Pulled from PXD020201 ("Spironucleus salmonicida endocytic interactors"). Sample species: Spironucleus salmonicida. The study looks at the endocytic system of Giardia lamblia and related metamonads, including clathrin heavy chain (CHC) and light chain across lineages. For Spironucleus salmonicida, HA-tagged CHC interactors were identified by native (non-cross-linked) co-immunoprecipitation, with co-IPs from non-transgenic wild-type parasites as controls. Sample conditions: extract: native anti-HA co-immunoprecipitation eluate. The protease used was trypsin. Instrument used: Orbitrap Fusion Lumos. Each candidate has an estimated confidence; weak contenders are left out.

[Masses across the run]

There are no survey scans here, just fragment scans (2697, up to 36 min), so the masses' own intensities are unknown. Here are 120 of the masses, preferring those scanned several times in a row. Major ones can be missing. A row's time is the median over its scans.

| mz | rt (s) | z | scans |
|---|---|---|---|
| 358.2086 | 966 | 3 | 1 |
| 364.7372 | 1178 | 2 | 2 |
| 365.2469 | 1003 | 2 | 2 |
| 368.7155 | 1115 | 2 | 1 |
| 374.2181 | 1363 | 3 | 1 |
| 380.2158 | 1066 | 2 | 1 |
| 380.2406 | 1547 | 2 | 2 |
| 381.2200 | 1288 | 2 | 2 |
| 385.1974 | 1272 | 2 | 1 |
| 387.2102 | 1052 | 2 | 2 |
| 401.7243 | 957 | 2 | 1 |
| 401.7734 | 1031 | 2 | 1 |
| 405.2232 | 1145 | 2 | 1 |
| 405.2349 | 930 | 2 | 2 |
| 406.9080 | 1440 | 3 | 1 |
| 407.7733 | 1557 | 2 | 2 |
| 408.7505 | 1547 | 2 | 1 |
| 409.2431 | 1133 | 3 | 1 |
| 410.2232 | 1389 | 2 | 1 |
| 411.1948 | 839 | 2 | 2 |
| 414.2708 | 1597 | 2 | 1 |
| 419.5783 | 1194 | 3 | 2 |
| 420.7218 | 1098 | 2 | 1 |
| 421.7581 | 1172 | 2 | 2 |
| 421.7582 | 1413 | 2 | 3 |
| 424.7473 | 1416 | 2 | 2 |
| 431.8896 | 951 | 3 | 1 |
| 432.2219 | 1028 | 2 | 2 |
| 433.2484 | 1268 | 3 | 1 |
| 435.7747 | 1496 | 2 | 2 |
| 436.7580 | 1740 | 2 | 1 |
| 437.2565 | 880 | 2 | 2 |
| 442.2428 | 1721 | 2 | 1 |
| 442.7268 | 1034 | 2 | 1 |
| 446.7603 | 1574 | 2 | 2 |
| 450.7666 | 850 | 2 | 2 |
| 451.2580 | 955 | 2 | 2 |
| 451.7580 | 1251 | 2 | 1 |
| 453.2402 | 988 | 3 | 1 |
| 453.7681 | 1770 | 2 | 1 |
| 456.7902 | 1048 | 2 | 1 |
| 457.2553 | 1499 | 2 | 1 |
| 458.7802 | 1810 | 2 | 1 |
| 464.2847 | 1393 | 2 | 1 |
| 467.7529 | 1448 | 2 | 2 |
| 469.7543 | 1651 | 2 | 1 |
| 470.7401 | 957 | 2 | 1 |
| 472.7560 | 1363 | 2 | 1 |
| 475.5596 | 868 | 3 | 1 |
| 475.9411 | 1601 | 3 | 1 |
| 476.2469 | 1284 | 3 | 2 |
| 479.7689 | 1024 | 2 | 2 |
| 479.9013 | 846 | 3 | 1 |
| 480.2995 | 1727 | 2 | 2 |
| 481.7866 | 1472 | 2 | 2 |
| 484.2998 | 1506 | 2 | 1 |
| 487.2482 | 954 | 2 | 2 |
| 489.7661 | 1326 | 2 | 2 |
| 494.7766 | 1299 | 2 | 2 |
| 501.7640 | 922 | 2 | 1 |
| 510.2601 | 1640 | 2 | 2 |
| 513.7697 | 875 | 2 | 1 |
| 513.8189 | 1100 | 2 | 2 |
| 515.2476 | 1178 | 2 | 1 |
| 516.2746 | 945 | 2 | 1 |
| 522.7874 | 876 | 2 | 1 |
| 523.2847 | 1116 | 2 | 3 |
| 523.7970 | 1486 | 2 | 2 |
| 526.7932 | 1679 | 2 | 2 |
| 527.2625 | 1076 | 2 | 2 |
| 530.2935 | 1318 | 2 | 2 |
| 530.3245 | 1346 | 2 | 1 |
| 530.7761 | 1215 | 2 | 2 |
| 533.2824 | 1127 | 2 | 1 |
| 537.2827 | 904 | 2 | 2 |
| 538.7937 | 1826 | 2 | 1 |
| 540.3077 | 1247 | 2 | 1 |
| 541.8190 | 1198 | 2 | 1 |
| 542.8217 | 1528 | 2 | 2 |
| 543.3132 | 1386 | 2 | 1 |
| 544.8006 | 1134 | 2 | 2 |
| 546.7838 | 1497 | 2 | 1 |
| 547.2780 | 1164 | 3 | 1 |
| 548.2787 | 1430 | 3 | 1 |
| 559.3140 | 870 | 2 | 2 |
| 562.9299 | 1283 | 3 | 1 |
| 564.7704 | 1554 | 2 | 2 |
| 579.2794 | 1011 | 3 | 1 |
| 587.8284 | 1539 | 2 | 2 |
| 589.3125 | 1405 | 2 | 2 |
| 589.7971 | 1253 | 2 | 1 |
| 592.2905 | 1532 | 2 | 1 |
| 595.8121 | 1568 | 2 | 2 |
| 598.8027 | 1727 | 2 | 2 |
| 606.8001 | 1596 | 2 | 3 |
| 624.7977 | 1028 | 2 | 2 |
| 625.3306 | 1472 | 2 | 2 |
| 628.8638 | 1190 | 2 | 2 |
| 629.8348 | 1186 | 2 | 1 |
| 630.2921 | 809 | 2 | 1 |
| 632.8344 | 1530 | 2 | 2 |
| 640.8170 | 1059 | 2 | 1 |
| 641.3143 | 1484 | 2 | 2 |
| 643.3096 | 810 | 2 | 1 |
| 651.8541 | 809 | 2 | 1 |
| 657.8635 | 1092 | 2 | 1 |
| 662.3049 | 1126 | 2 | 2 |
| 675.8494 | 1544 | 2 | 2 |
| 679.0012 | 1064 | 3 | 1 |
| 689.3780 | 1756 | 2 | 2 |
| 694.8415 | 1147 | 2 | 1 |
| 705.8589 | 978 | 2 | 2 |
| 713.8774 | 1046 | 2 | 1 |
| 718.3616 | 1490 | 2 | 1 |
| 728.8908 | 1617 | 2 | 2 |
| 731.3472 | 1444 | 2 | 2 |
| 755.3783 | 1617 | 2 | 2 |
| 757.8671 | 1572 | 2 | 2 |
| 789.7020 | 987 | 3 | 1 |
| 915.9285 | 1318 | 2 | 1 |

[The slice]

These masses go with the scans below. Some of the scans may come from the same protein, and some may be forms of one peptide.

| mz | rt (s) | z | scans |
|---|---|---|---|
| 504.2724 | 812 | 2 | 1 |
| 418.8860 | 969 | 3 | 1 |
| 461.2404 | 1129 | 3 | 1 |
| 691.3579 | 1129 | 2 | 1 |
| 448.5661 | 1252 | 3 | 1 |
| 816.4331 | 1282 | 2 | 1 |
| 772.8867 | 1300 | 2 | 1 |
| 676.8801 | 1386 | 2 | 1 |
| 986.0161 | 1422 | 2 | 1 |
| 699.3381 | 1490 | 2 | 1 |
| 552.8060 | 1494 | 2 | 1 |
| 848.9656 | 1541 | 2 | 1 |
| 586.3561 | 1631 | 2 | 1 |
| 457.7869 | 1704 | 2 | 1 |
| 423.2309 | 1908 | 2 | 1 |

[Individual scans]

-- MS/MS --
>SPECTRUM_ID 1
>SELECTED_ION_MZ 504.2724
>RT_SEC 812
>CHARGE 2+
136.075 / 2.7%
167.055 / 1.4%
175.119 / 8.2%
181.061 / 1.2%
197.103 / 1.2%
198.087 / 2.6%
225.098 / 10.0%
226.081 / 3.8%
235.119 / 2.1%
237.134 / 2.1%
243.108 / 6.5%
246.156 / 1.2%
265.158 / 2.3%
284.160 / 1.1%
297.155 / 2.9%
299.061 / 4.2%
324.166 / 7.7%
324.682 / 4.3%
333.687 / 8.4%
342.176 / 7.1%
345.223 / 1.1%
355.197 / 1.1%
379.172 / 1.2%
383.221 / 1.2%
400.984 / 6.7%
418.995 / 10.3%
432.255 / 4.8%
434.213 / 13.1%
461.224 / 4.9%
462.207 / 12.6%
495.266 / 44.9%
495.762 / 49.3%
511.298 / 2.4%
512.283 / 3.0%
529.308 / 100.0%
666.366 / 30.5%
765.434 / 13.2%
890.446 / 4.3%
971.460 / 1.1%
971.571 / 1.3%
Fragment ions: 175.119 is y1 +R, 246.156 is y2 +A, 345.223 is y3 +V, 432.255 is y4 +S, 529.308 is y5 +P, 265.158 is y5 2+, 666.366 is y6 +H, 333.687 is y6 2+, 765.434 is y7 +V, 383.221 is y7 2+, 243.108 is b2 +QN, 342.176 is b3 +V, 511.298 is y5-H2O, 512.283 is y5-NH3, 324.682 is y6-H2O 2+, 225.098 is b2-H2O, 226.081 is b2-NH3, 324.166 is b3-H2O, 461.224 is b4-H2O, 462.207 is b4-NH3, 495.266 is precursor-H2O 2+, 495.762 is precursor-NH3 2+, 235.119 is internal-HP, 237.134 is internal-VH, 284.160 is internal-PSV, 355.197 is internal-PSVA
Top hit: QNVHPSVAR
Assignment confidence: 99%
Lower-ranked matches: none close
Protein: Uncharacterized protein (SS50377_16848, V6LFZ6)

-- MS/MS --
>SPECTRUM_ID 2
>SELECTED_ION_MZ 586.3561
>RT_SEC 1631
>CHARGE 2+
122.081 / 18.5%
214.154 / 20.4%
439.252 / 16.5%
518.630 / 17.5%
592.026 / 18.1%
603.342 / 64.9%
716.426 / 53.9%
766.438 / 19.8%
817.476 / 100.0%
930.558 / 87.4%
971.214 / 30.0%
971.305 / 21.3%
Fragment ions: 603.342 is y5, 716.426 is y6 +L, 817.476 is y7 +T, 930.558 is y8 +L, 439.252 is b4-NH3, 766.438 is b7-H2O, 214.154 is a2
Top hit: QLLTLTNQLK
Assignment confidence: 90%
Lower-ranked matches: none close
Protein: Uncharacterized protein (SS50377_16848, V6LFZ6)

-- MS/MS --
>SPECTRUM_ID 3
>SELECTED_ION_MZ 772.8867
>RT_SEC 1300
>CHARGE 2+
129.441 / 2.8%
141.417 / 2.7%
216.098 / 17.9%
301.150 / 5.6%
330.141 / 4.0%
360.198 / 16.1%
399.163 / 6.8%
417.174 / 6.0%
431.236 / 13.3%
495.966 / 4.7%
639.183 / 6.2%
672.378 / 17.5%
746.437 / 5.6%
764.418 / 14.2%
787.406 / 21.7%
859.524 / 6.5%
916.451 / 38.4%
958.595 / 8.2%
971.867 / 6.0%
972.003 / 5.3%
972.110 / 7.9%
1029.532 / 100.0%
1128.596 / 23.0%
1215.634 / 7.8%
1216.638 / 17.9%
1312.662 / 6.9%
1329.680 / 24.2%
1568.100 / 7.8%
Fragment ions: 360.198 is y3 +GQR, 431.236 is y4 +A, 672.378 is y6 +QI, 787.406 is y7 +D, 916.451 is y8 +E, 1029.532 is y9 +L, 1128.596 is y10 +V, 1215.634 is y11 +S, 1329.680 is y12 +N, 216.098 is b2 +SQ, 330.141 is b3 +N, 417.174 is b4 +S, 399.163 is b4-H2O, 301.150 is internal-NSV
Top hit: SQNSVLEDQIAGQR
Assignment confidence: 99%
Lower-ranked matches: none close
Protein: Uncharacterized protein (SS50377_16848, V6LFZ6)

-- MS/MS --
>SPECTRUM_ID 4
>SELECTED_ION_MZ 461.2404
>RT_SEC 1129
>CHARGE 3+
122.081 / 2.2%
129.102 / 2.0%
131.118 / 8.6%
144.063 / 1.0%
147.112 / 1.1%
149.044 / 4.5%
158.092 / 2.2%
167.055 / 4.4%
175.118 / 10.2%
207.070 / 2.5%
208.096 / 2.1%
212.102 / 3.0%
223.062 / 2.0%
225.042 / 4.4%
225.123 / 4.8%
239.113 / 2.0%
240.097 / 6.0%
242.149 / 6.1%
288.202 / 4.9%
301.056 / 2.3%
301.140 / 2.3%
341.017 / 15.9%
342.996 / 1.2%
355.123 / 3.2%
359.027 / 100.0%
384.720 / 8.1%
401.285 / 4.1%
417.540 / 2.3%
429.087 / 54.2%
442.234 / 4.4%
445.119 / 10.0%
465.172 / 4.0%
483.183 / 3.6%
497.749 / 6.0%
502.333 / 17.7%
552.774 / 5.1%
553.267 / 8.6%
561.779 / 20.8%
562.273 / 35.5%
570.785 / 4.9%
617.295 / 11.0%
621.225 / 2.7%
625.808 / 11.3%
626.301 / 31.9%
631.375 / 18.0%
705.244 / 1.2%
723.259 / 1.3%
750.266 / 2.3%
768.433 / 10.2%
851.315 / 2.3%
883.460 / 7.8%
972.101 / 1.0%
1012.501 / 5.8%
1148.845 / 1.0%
Fragment ions: 175.118 is y1 +R, 288.202 is y2 +L, 401.285 is y3 +L, 502.333 is y4 +T, 631.375 is y5 +E, 768.433 is y6 +H, 384.720 is y6 2+, 883.460 is y7 +D, 442.234 is y7 2+, 1012.501 is y8 +E, 570.785 is y9 2+ +Q, 242.149 is b2 +LQ, 158.092 is y1-NH3, 497.749 is y8-H2O 2+, 561.779 is y9-H2O 2+, 562.273 is y9-NH3 2+, 625.808 is y10-H2O 2+, 626.301 is y10-NH3 2+, 225.123 is b2-NH3, 483.183 is internal-DHET
Top hit: LQQEDHETLLR
Assignment confidence: 99%
Lower-ranked matches: none close
Protein: Uncharacterized protein (SS50377_16848, V6LFZ6)

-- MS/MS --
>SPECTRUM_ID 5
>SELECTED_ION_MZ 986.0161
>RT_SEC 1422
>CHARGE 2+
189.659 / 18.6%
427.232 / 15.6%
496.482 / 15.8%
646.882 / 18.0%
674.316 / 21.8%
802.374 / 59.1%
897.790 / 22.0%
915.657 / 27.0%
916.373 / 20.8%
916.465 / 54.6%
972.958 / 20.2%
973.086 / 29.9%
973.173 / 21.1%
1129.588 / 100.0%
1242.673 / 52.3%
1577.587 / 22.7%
Fragment ions: 674.316 is y5, 802.374 is y6 +Q, 1129.588 is y9 +TLI, 1242.673 is y10 +I
Top hit: GQISSQQITLIQQENQR
Assignment confidence: 90%
Lower-ranked matches: none close
Protein: Uncharacterized protein (SS50377_16848, V6LFZ6)

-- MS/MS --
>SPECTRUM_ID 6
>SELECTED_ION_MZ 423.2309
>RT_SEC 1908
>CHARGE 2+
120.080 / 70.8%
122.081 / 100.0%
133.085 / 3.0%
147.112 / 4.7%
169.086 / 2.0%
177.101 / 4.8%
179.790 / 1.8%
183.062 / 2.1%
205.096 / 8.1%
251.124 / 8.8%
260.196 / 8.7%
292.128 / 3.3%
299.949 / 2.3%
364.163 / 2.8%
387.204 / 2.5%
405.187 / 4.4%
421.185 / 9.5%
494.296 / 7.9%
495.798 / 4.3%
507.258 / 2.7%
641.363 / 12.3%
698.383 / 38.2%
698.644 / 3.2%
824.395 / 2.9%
Fragment ions: 147.112 is y1 +K, 260.196 is y2 +I, 494.296 is y4 +SF, 641.363 is y5 +F, 698.383 is y6 +G, 205.096 is b2 +FG, 421.185 is b4-H2O, 177.101 is a2, 292.128 is internal-GFS, 120.080 is imm(F)
Top hit: FGFSFIK
Assignment confidence: 99%
Lower-ranked matches: none close
Protein: Uncharacterized protein (SS50377_14890, V6LM70)

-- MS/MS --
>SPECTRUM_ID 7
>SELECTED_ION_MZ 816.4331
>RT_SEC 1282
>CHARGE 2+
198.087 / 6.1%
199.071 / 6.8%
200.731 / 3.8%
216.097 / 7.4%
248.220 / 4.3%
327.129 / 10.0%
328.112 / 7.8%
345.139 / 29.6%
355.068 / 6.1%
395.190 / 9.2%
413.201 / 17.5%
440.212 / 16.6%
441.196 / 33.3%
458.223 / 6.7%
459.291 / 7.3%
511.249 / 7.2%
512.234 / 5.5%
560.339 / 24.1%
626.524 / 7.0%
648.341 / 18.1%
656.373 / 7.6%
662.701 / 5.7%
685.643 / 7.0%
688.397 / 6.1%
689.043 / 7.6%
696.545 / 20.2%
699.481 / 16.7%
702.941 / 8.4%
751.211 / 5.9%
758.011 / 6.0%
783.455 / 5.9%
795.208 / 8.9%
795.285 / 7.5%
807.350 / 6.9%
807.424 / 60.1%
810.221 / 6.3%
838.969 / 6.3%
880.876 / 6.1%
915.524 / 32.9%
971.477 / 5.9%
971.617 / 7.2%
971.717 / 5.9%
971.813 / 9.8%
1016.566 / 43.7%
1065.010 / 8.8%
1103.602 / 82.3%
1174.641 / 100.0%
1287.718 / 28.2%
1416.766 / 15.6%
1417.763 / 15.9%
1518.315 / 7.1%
Fragment ions: 459.291 is y4, 560.339 is y5 +T, 688.397 is y6 +Q, 915.524 is y8 +NL, 1016.566 is y9 +T, 1103.602 is y10 +S, 1174.641 is y11 +A, 1287.718 is y12 +I, 1416.766 is y13 +E, 216.097 is b2 +QS, 345.139 is b3 +E, 458.223 is b4 +I, 198.087 is b2-H2O, 199.071 is b2-NH3, 327.129 is b3-H2O, 328.112 is b3-NH3, 440.212 is b4-H2O, 441.196 is b4-NH3, 511.249 is b5-H2O, 512.234 is b5-NH3, 807.424 is precursor-H2O 2+, 1417.763 is y13 iso1
Top hit: QSEIASTNLQTQAIK
Assignment confidence: 99%
Lower-ranked matches: none close
Protein: Uncharacterized protein (SS50377_16848, V6LFZ6)

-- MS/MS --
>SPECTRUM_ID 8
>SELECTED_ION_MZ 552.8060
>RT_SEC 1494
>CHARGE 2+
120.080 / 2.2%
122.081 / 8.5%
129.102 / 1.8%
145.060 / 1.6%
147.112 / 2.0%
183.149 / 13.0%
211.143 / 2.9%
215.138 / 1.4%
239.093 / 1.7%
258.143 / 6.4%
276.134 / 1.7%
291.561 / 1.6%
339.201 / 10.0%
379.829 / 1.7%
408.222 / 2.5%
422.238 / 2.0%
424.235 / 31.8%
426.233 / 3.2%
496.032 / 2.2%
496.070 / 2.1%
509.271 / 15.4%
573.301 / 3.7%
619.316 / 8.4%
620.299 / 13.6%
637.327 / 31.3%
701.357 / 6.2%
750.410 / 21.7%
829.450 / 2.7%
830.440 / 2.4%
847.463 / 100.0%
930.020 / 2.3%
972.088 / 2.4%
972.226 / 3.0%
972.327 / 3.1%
Fragment ions: 147.112 is y1 +K, 422.238 is y3 +FQ, 509.271 is y4 +S, 637.327 is y5 +Q, 750.410 is y6 +I, 847.463 is y7 +P, 424.235 is y7 2+, 145.060 is b2 +SG, 258.143 is b3 +L, 830.440 is b8, 129.102 is y1-H2O, 619.316 is y5-H2O, 620.299 is y5-NH3, 829.450 is y7-H2O, 183.149 is internal-LP-CO, 211.143 is internal-LP, 276.134 is internal-FQ, 339.201 is internal-PIQ, 426.233 is internal-PIQS, 573.301 is internal-PIQSF, 701.357 is internal-PIQSFQ, 120.080 is imm(F)
Top hit: SGLPIQSFQK
Assignment confidence: 99%
Lower-ranked matches: none close
Protein: Uncharacterized protein (SS50377_14890, V6LM70)

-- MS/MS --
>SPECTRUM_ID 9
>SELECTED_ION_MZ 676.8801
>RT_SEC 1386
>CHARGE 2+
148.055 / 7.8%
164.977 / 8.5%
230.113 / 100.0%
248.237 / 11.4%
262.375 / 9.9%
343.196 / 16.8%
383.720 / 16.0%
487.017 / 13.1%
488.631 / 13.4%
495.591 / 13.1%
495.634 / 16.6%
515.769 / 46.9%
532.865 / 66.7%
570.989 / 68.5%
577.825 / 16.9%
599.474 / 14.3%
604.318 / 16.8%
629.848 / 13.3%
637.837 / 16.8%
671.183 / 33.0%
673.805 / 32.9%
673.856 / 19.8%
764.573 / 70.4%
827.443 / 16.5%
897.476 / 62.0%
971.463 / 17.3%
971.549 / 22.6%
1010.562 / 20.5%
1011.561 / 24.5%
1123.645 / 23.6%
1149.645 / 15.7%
Fragment ions: 897.476 is y8, 1010.562 is y9 +I, 1123.645 is y10 +I, 230.113 is b2 +TQ, 343.196 is b3 +I, 1011.561 is y9 iso1
Top hit: TQIIALNHDLSK
Assignment confidence: 90%
Lower-ranked matches: none close
Protein: Uncharacterized protein (SS50377_16848, V6LFZ6)

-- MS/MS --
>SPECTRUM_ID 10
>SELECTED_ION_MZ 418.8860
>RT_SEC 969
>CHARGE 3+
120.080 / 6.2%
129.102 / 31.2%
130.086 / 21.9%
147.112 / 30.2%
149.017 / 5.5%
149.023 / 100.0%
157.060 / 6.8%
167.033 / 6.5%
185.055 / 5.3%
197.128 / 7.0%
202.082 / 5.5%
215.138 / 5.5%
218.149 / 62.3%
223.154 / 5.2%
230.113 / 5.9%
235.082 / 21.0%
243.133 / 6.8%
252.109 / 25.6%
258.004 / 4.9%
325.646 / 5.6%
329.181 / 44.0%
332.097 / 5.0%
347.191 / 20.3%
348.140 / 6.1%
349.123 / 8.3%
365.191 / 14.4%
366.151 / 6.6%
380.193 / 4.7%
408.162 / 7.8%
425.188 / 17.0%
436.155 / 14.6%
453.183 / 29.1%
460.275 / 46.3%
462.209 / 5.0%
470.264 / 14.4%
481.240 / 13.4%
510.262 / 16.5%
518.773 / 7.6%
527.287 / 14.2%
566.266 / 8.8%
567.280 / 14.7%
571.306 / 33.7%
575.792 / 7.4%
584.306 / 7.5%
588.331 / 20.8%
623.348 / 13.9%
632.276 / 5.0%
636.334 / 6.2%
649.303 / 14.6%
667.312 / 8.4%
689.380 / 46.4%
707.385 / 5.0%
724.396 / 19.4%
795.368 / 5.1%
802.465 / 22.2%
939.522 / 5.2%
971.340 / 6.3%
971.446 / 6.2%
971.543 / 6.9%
Fragment ions: 147.112 is y1 +K, 218.149 is y2 +A, 347.191 is y3 +E, 460.275 is y4 +L, 588.331 is y5 +Q, 689.380 is y6 +T, 802.465 is y7 +I, 939.522 is y8 +H, 470.264 is y8 2+, 527.287 is y9 2+ +N, 584.306 is y10 2+ +N, 202.082 is b2 +SN, 453.183 is b4 +NH, 566.266 is b5 +I, 667.312 is b6 +T, 795.368 is b7 +Q, 129.102 is y1-H2O, 130.086 is y1-NH3, 329.181 is y3-H2O, 571.306 is y5-NH3, 518.773 is y9-NH3 2+, 575.792 is y10-NH3 2+, 185.055 is b2-NH3, 436.155 is b4-NH3, 649.303 is b6-H2O, 325.646 is b6-NH3 2+, 425.188 is a4, 197.128 is internal-IT-H2O, 215.138 is internal-IT, 230.113 is internal-TQ, 243.133 is internal-LE, 252.109 is internal-NH, 365.191 is internal-NHI, 366.151 is internal-NNH
Top hit: SNNHITQLEAK
Assignment confidence: 99%
Lower-ranked matches: none close
Protein: Uncharacterized protein (SS50377_16848, V6LFZ6)

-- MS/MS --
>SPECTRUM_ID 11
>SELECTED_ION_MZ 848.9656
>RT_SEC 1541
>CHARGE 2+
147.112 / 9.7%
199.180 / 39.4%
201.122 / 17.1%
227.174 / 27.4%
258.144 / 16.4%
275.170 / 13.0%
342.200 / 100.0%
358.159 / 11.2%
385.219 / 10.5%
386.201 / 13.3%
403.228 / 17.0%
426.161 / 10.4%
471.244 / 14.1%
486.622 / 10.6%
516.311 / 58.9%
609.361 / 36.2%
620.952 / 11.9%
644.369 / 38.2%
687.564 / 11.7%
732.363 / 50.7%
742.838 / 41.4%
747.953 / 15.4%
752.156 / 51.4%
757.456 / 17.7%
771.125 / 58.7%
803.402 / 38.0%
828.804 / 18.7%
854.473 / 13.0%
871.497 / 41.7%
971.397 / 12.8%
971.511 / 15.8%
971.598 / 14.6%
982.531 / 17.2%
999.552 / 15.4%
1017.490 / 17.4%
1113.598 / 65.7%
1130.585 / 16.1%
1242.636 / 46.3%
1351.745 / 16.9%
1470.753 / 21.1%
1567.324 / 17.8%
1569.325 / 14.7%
Fragment ions: 147.112 is y1 +K, 275.170 is y2 +Q, 403.228 is y3 +Q, 516.311 is y4 +L, 644.369 is y5 +Q, 757.456 is y6 +L, 871.497 is y7 +N, 999.552 is y8 +Q, 1113.598 is y9 +N, 1242.636 is y10 +E, 1470.753 is y12 +DL, 227.174 is b2 +II, 342.200 is b3 +D, 258.144 is y2-NH3, 385.219 is y3-H2O, 386.201 is y3-NH3, 854.473 is y7-NH3, 982.531 is y8-NH3, 199.180 is a2, 358.159 is internal-DLE, 471.244 is internal-IDLE
Top hit: IIDLENQNLQLQQK
Assignment confidence: 99%
Lower-ranked matches: none close
Protein: Uncharacterized protein (SS50377_16848, V6LFZ6)
Likely also present: VYSM[+15.9949]ALDVAPPEYAR (2+, m/z 849.41): 732.363 is y6, 803.402 is y7, 1017.490 is y9, 1130.585 is y10

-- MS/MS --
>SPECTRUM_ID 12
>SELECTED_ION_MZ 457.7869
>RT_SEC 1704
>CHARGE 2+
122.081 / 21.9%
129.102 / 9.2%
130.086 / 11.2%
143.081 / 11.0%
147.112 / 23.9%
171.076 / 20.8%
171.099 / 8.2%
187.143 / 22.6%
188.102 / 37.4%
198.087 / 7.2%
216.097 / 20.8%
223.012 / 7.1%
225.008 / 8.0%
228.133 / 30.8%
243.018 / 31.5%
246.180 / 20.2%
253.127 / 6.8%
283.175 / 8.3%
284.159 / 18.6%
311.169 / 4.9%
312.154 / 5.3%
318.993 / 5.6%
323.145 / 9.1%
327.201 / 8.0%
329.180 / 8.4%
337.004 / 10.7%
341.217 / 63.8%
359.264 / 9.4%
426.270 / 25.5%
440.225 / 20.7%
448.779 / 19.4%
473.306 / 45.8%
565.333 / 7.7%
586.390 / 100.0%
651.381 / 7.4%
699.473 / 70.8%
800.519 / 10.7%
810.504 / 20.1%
Fragment ions: 147.112 is y1 +K, 246.180 is y2 +V, 359.264 is y3 +L, 473.306 is y4 +N, 586.390 is y5 +L, 699.473 is y6 +L, 800.519 is y7 +T, 216.097 is b2 +NT, 329.180 is b3 +L, 129.102 is y1-H2O, 130.086 is y1-NH3, 198.087 is b2-H2O, 311.169 is b3-H2O, 312.154 is b3-NH3, 651.381 is b6-H2O, 188.102 is a2, 448.779 is precursor-H2O 2+, 228.133 is internal-LN, 327.201 is internal-NLV, 341.217 is internal-LLN
Top hit: NTLLNLVK
Assignment confidence: 99%
Lower-ranked matches: none close
Protein: Uncharacterized protein (SS50377_14890, V6LM70)

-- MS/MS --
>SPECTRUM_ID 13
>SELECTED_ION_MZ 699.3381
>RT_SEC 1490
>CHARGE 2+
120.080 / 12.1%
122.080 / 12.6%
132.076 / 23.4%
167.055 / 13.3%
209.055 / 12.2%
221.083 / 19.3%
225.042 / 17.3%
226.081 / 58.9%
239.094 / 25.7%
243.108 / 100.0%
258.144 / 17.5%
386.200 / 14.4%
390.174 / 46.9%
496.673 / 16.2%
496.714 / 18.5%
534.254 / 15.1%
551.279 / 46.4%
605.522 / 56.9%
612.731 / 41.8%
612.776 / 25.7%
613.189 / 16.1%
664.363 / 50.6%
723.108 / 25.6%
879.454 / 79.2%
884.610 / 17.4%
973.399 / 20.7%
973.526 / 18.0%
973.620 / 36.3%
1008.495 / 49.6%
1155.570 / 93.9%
Fragment ions: 551.279 is y4, 664.363 is y5 +I, 879.454 is y7 +SQ, 1008.495 is y8 +E, 1155.570 is y9 +F, 243.108 is b2 +NQ, 390.174 is b3 +F, 258.144 is y2-NH3, 386.200 is y3-H2O, 534.254 is y4-NH3, 226.081 is b2-NH3, 120.080 is imm(F)
Top hit: NQFESQIFEQK
Assignment confidence: 99%
Lower-ranked matches: none close
Protein: Uncharacterized protein (SS50377_16848, V6LFZ6)

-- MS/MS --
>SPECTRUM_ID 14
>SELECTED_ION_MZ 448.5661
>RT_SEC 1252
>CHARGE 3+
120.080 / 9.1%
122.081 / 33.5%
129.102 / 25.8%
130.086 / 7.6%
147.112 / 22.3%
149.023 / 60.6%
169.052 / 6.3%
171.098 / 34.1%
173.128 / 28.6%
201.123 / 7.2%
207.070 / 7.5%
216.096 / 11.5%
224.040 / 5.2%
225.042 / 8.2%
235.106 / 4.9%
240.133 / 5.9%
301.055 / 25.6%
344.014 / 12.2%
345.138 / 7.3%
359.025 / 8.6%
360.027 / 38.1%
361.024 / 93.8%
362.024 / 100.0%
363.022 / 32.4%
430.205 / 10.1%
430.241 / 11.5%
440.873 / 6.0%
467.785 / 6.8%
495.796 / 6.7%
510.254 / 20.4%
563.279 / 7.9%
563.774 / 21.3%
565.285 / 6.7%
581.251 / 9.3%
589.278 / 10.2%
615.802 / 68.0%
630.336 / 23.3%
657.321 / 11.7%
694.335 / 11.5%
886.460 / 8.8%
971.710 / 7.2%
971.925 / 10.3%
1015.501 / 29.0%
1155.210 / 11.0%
Fragment ions: 147.112 is y1 +K, 510.254 is y4 +SFE, 657.321 is y5 +F, 886.460 is y7 +TK, 1015.501 is y8 +E, 615.802 is y10 2+ +SQ, 201.123 is b2 +IS, 129.102 is y1-H2O, 130.086 is y1-NH3, 563.279 is y9-H2O 2+, 563.774 is y9-NH3 2+, 173.128 is a2, 345.138 is internal-SQE, 120.080 is imm(F)
Top hit: ISQETKFSFEK
Assignment confidence: 99%
Lower-ranked matches: none close
Protein: Uncharacterized protein (SS50377_16848, V6LFZ6)

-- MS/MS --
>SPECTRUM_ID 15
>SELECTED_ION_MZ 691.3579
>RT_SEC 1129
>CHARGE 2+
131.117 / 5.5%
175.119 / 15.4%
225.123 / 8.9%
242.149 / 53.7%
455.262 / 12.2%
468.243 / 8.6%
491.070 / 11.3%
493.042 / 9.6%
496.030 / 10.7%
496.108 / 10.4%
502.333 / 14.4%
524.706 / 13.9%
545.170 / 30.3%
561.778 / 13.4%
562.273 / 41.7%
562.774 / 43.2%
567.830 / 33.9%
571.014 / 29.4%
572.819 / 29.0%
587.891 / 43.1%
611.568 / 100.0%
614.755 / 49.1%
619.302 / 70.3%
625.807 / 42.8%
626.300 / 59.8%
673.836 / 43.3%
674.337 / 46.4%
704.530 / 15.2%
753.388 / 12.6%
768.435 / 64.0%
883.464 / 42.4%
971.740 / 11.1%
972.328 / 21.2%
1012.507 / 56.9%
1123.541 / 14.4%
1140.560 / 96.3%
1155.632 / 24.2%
Same neutral mass as scan 4, at another charge and at about the same time. Recurring here: scan 4's b2, y1, y4, y6, y7 and y8.
Fragment ions: 175.119 is y1 +R, 502.333 is y4 +TLL, 768.435 is y6 +HE, 883.464 is y7 +D, 1012.507 is y8 +E, 1140.560 is y9 +Q, 242.149 is b2 +LQ, 1123.541 is y9-NH3, 561.778 is y9-H2O 2+, 562.273 is y9-NH3 2+, 625.807 is y10-H2O 2+, 626.300 is y10-NH3 2+, 225.123 is b2-NH3, 562.774 is y9-NH3 2+ iso1
Top hit: LQQEDHETLLR
Assignment confidence: 99%
Lower-ranked matches: none close
Protein: Uncharacterized protein (SS50377_16848, V6LFZ6)

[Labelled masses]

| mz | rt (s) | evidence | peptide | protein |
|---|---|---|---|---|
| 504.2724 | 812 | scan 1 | QNVHPSVAR | Uncharacterized protein (V6LFZ6) |
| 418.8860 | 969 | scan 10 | SNNHITQLEAK | Uncharacterized protein (V6LFZ6) |
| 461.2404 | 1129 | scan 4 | LQQEDHETLLR | Uncharacterized protein (V6LFZ6) |
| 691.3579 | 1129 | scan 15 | LQQEDHETLLR | Uncharacterized protein (V6LFZ6) |
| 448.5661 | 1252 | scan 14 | ISQETKFSFEK | Uncharacterized protein (V6LFZ6) |
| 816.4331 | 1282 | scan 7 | QSEIASTNLQTQAIK | Uncharacterized protein (V6LFZ6) |
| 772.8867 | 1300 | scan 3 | SQNSVLEDQIAGQR | Uncharacterized protein (V6LFZ6) |
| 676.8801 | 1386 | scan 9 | TQIIALNHDLSK | Uncharacterized protein (V6LFZ6) |
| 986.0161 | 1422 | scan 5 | GQISSQQITLIQQENQR | Uncharacterized protein (V6LFZ6) |
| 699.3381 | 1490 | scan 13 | NQFESQIFEQK | Uncharacterized protein (V6LFZ6) |
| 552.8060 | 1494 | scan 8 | SGLPIQSFQK | Uncharacterized protein (V6LM70) |
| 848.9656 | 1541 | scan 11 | IIDLENQNLQLQQK | Uncharacterized protein (V6LFZ6) |
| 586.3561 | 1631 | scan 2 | QLLTLTNQLK | Uncharacterized protein (V6LFZ6) |
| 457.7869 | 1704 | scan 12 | NTLLNLVK | Uncharacterized protein (V6LM70) |
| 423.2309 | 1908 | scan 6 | FGFSFIK | Uncharacterized protein (V6LM70) |

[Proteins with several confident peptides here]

- Scans 1, 2, 3, 4, 5, 7, 9, 10, 11, 13, 14 and 15: 11 peptides of Uncharacterized protein (SS50377_16848, V6LFZ6). These scans cover residues 175-205, 275-297, 352-366, 426-457, 654-678 and 825-833 of its 907 residues.
- Scans 6, 8 and 12: 3 peptides of Uncharacterized protein (SS50377_14890, V6LM70). These scans cover residues 39-48, 263-270 and 805-811 of its 909 residues.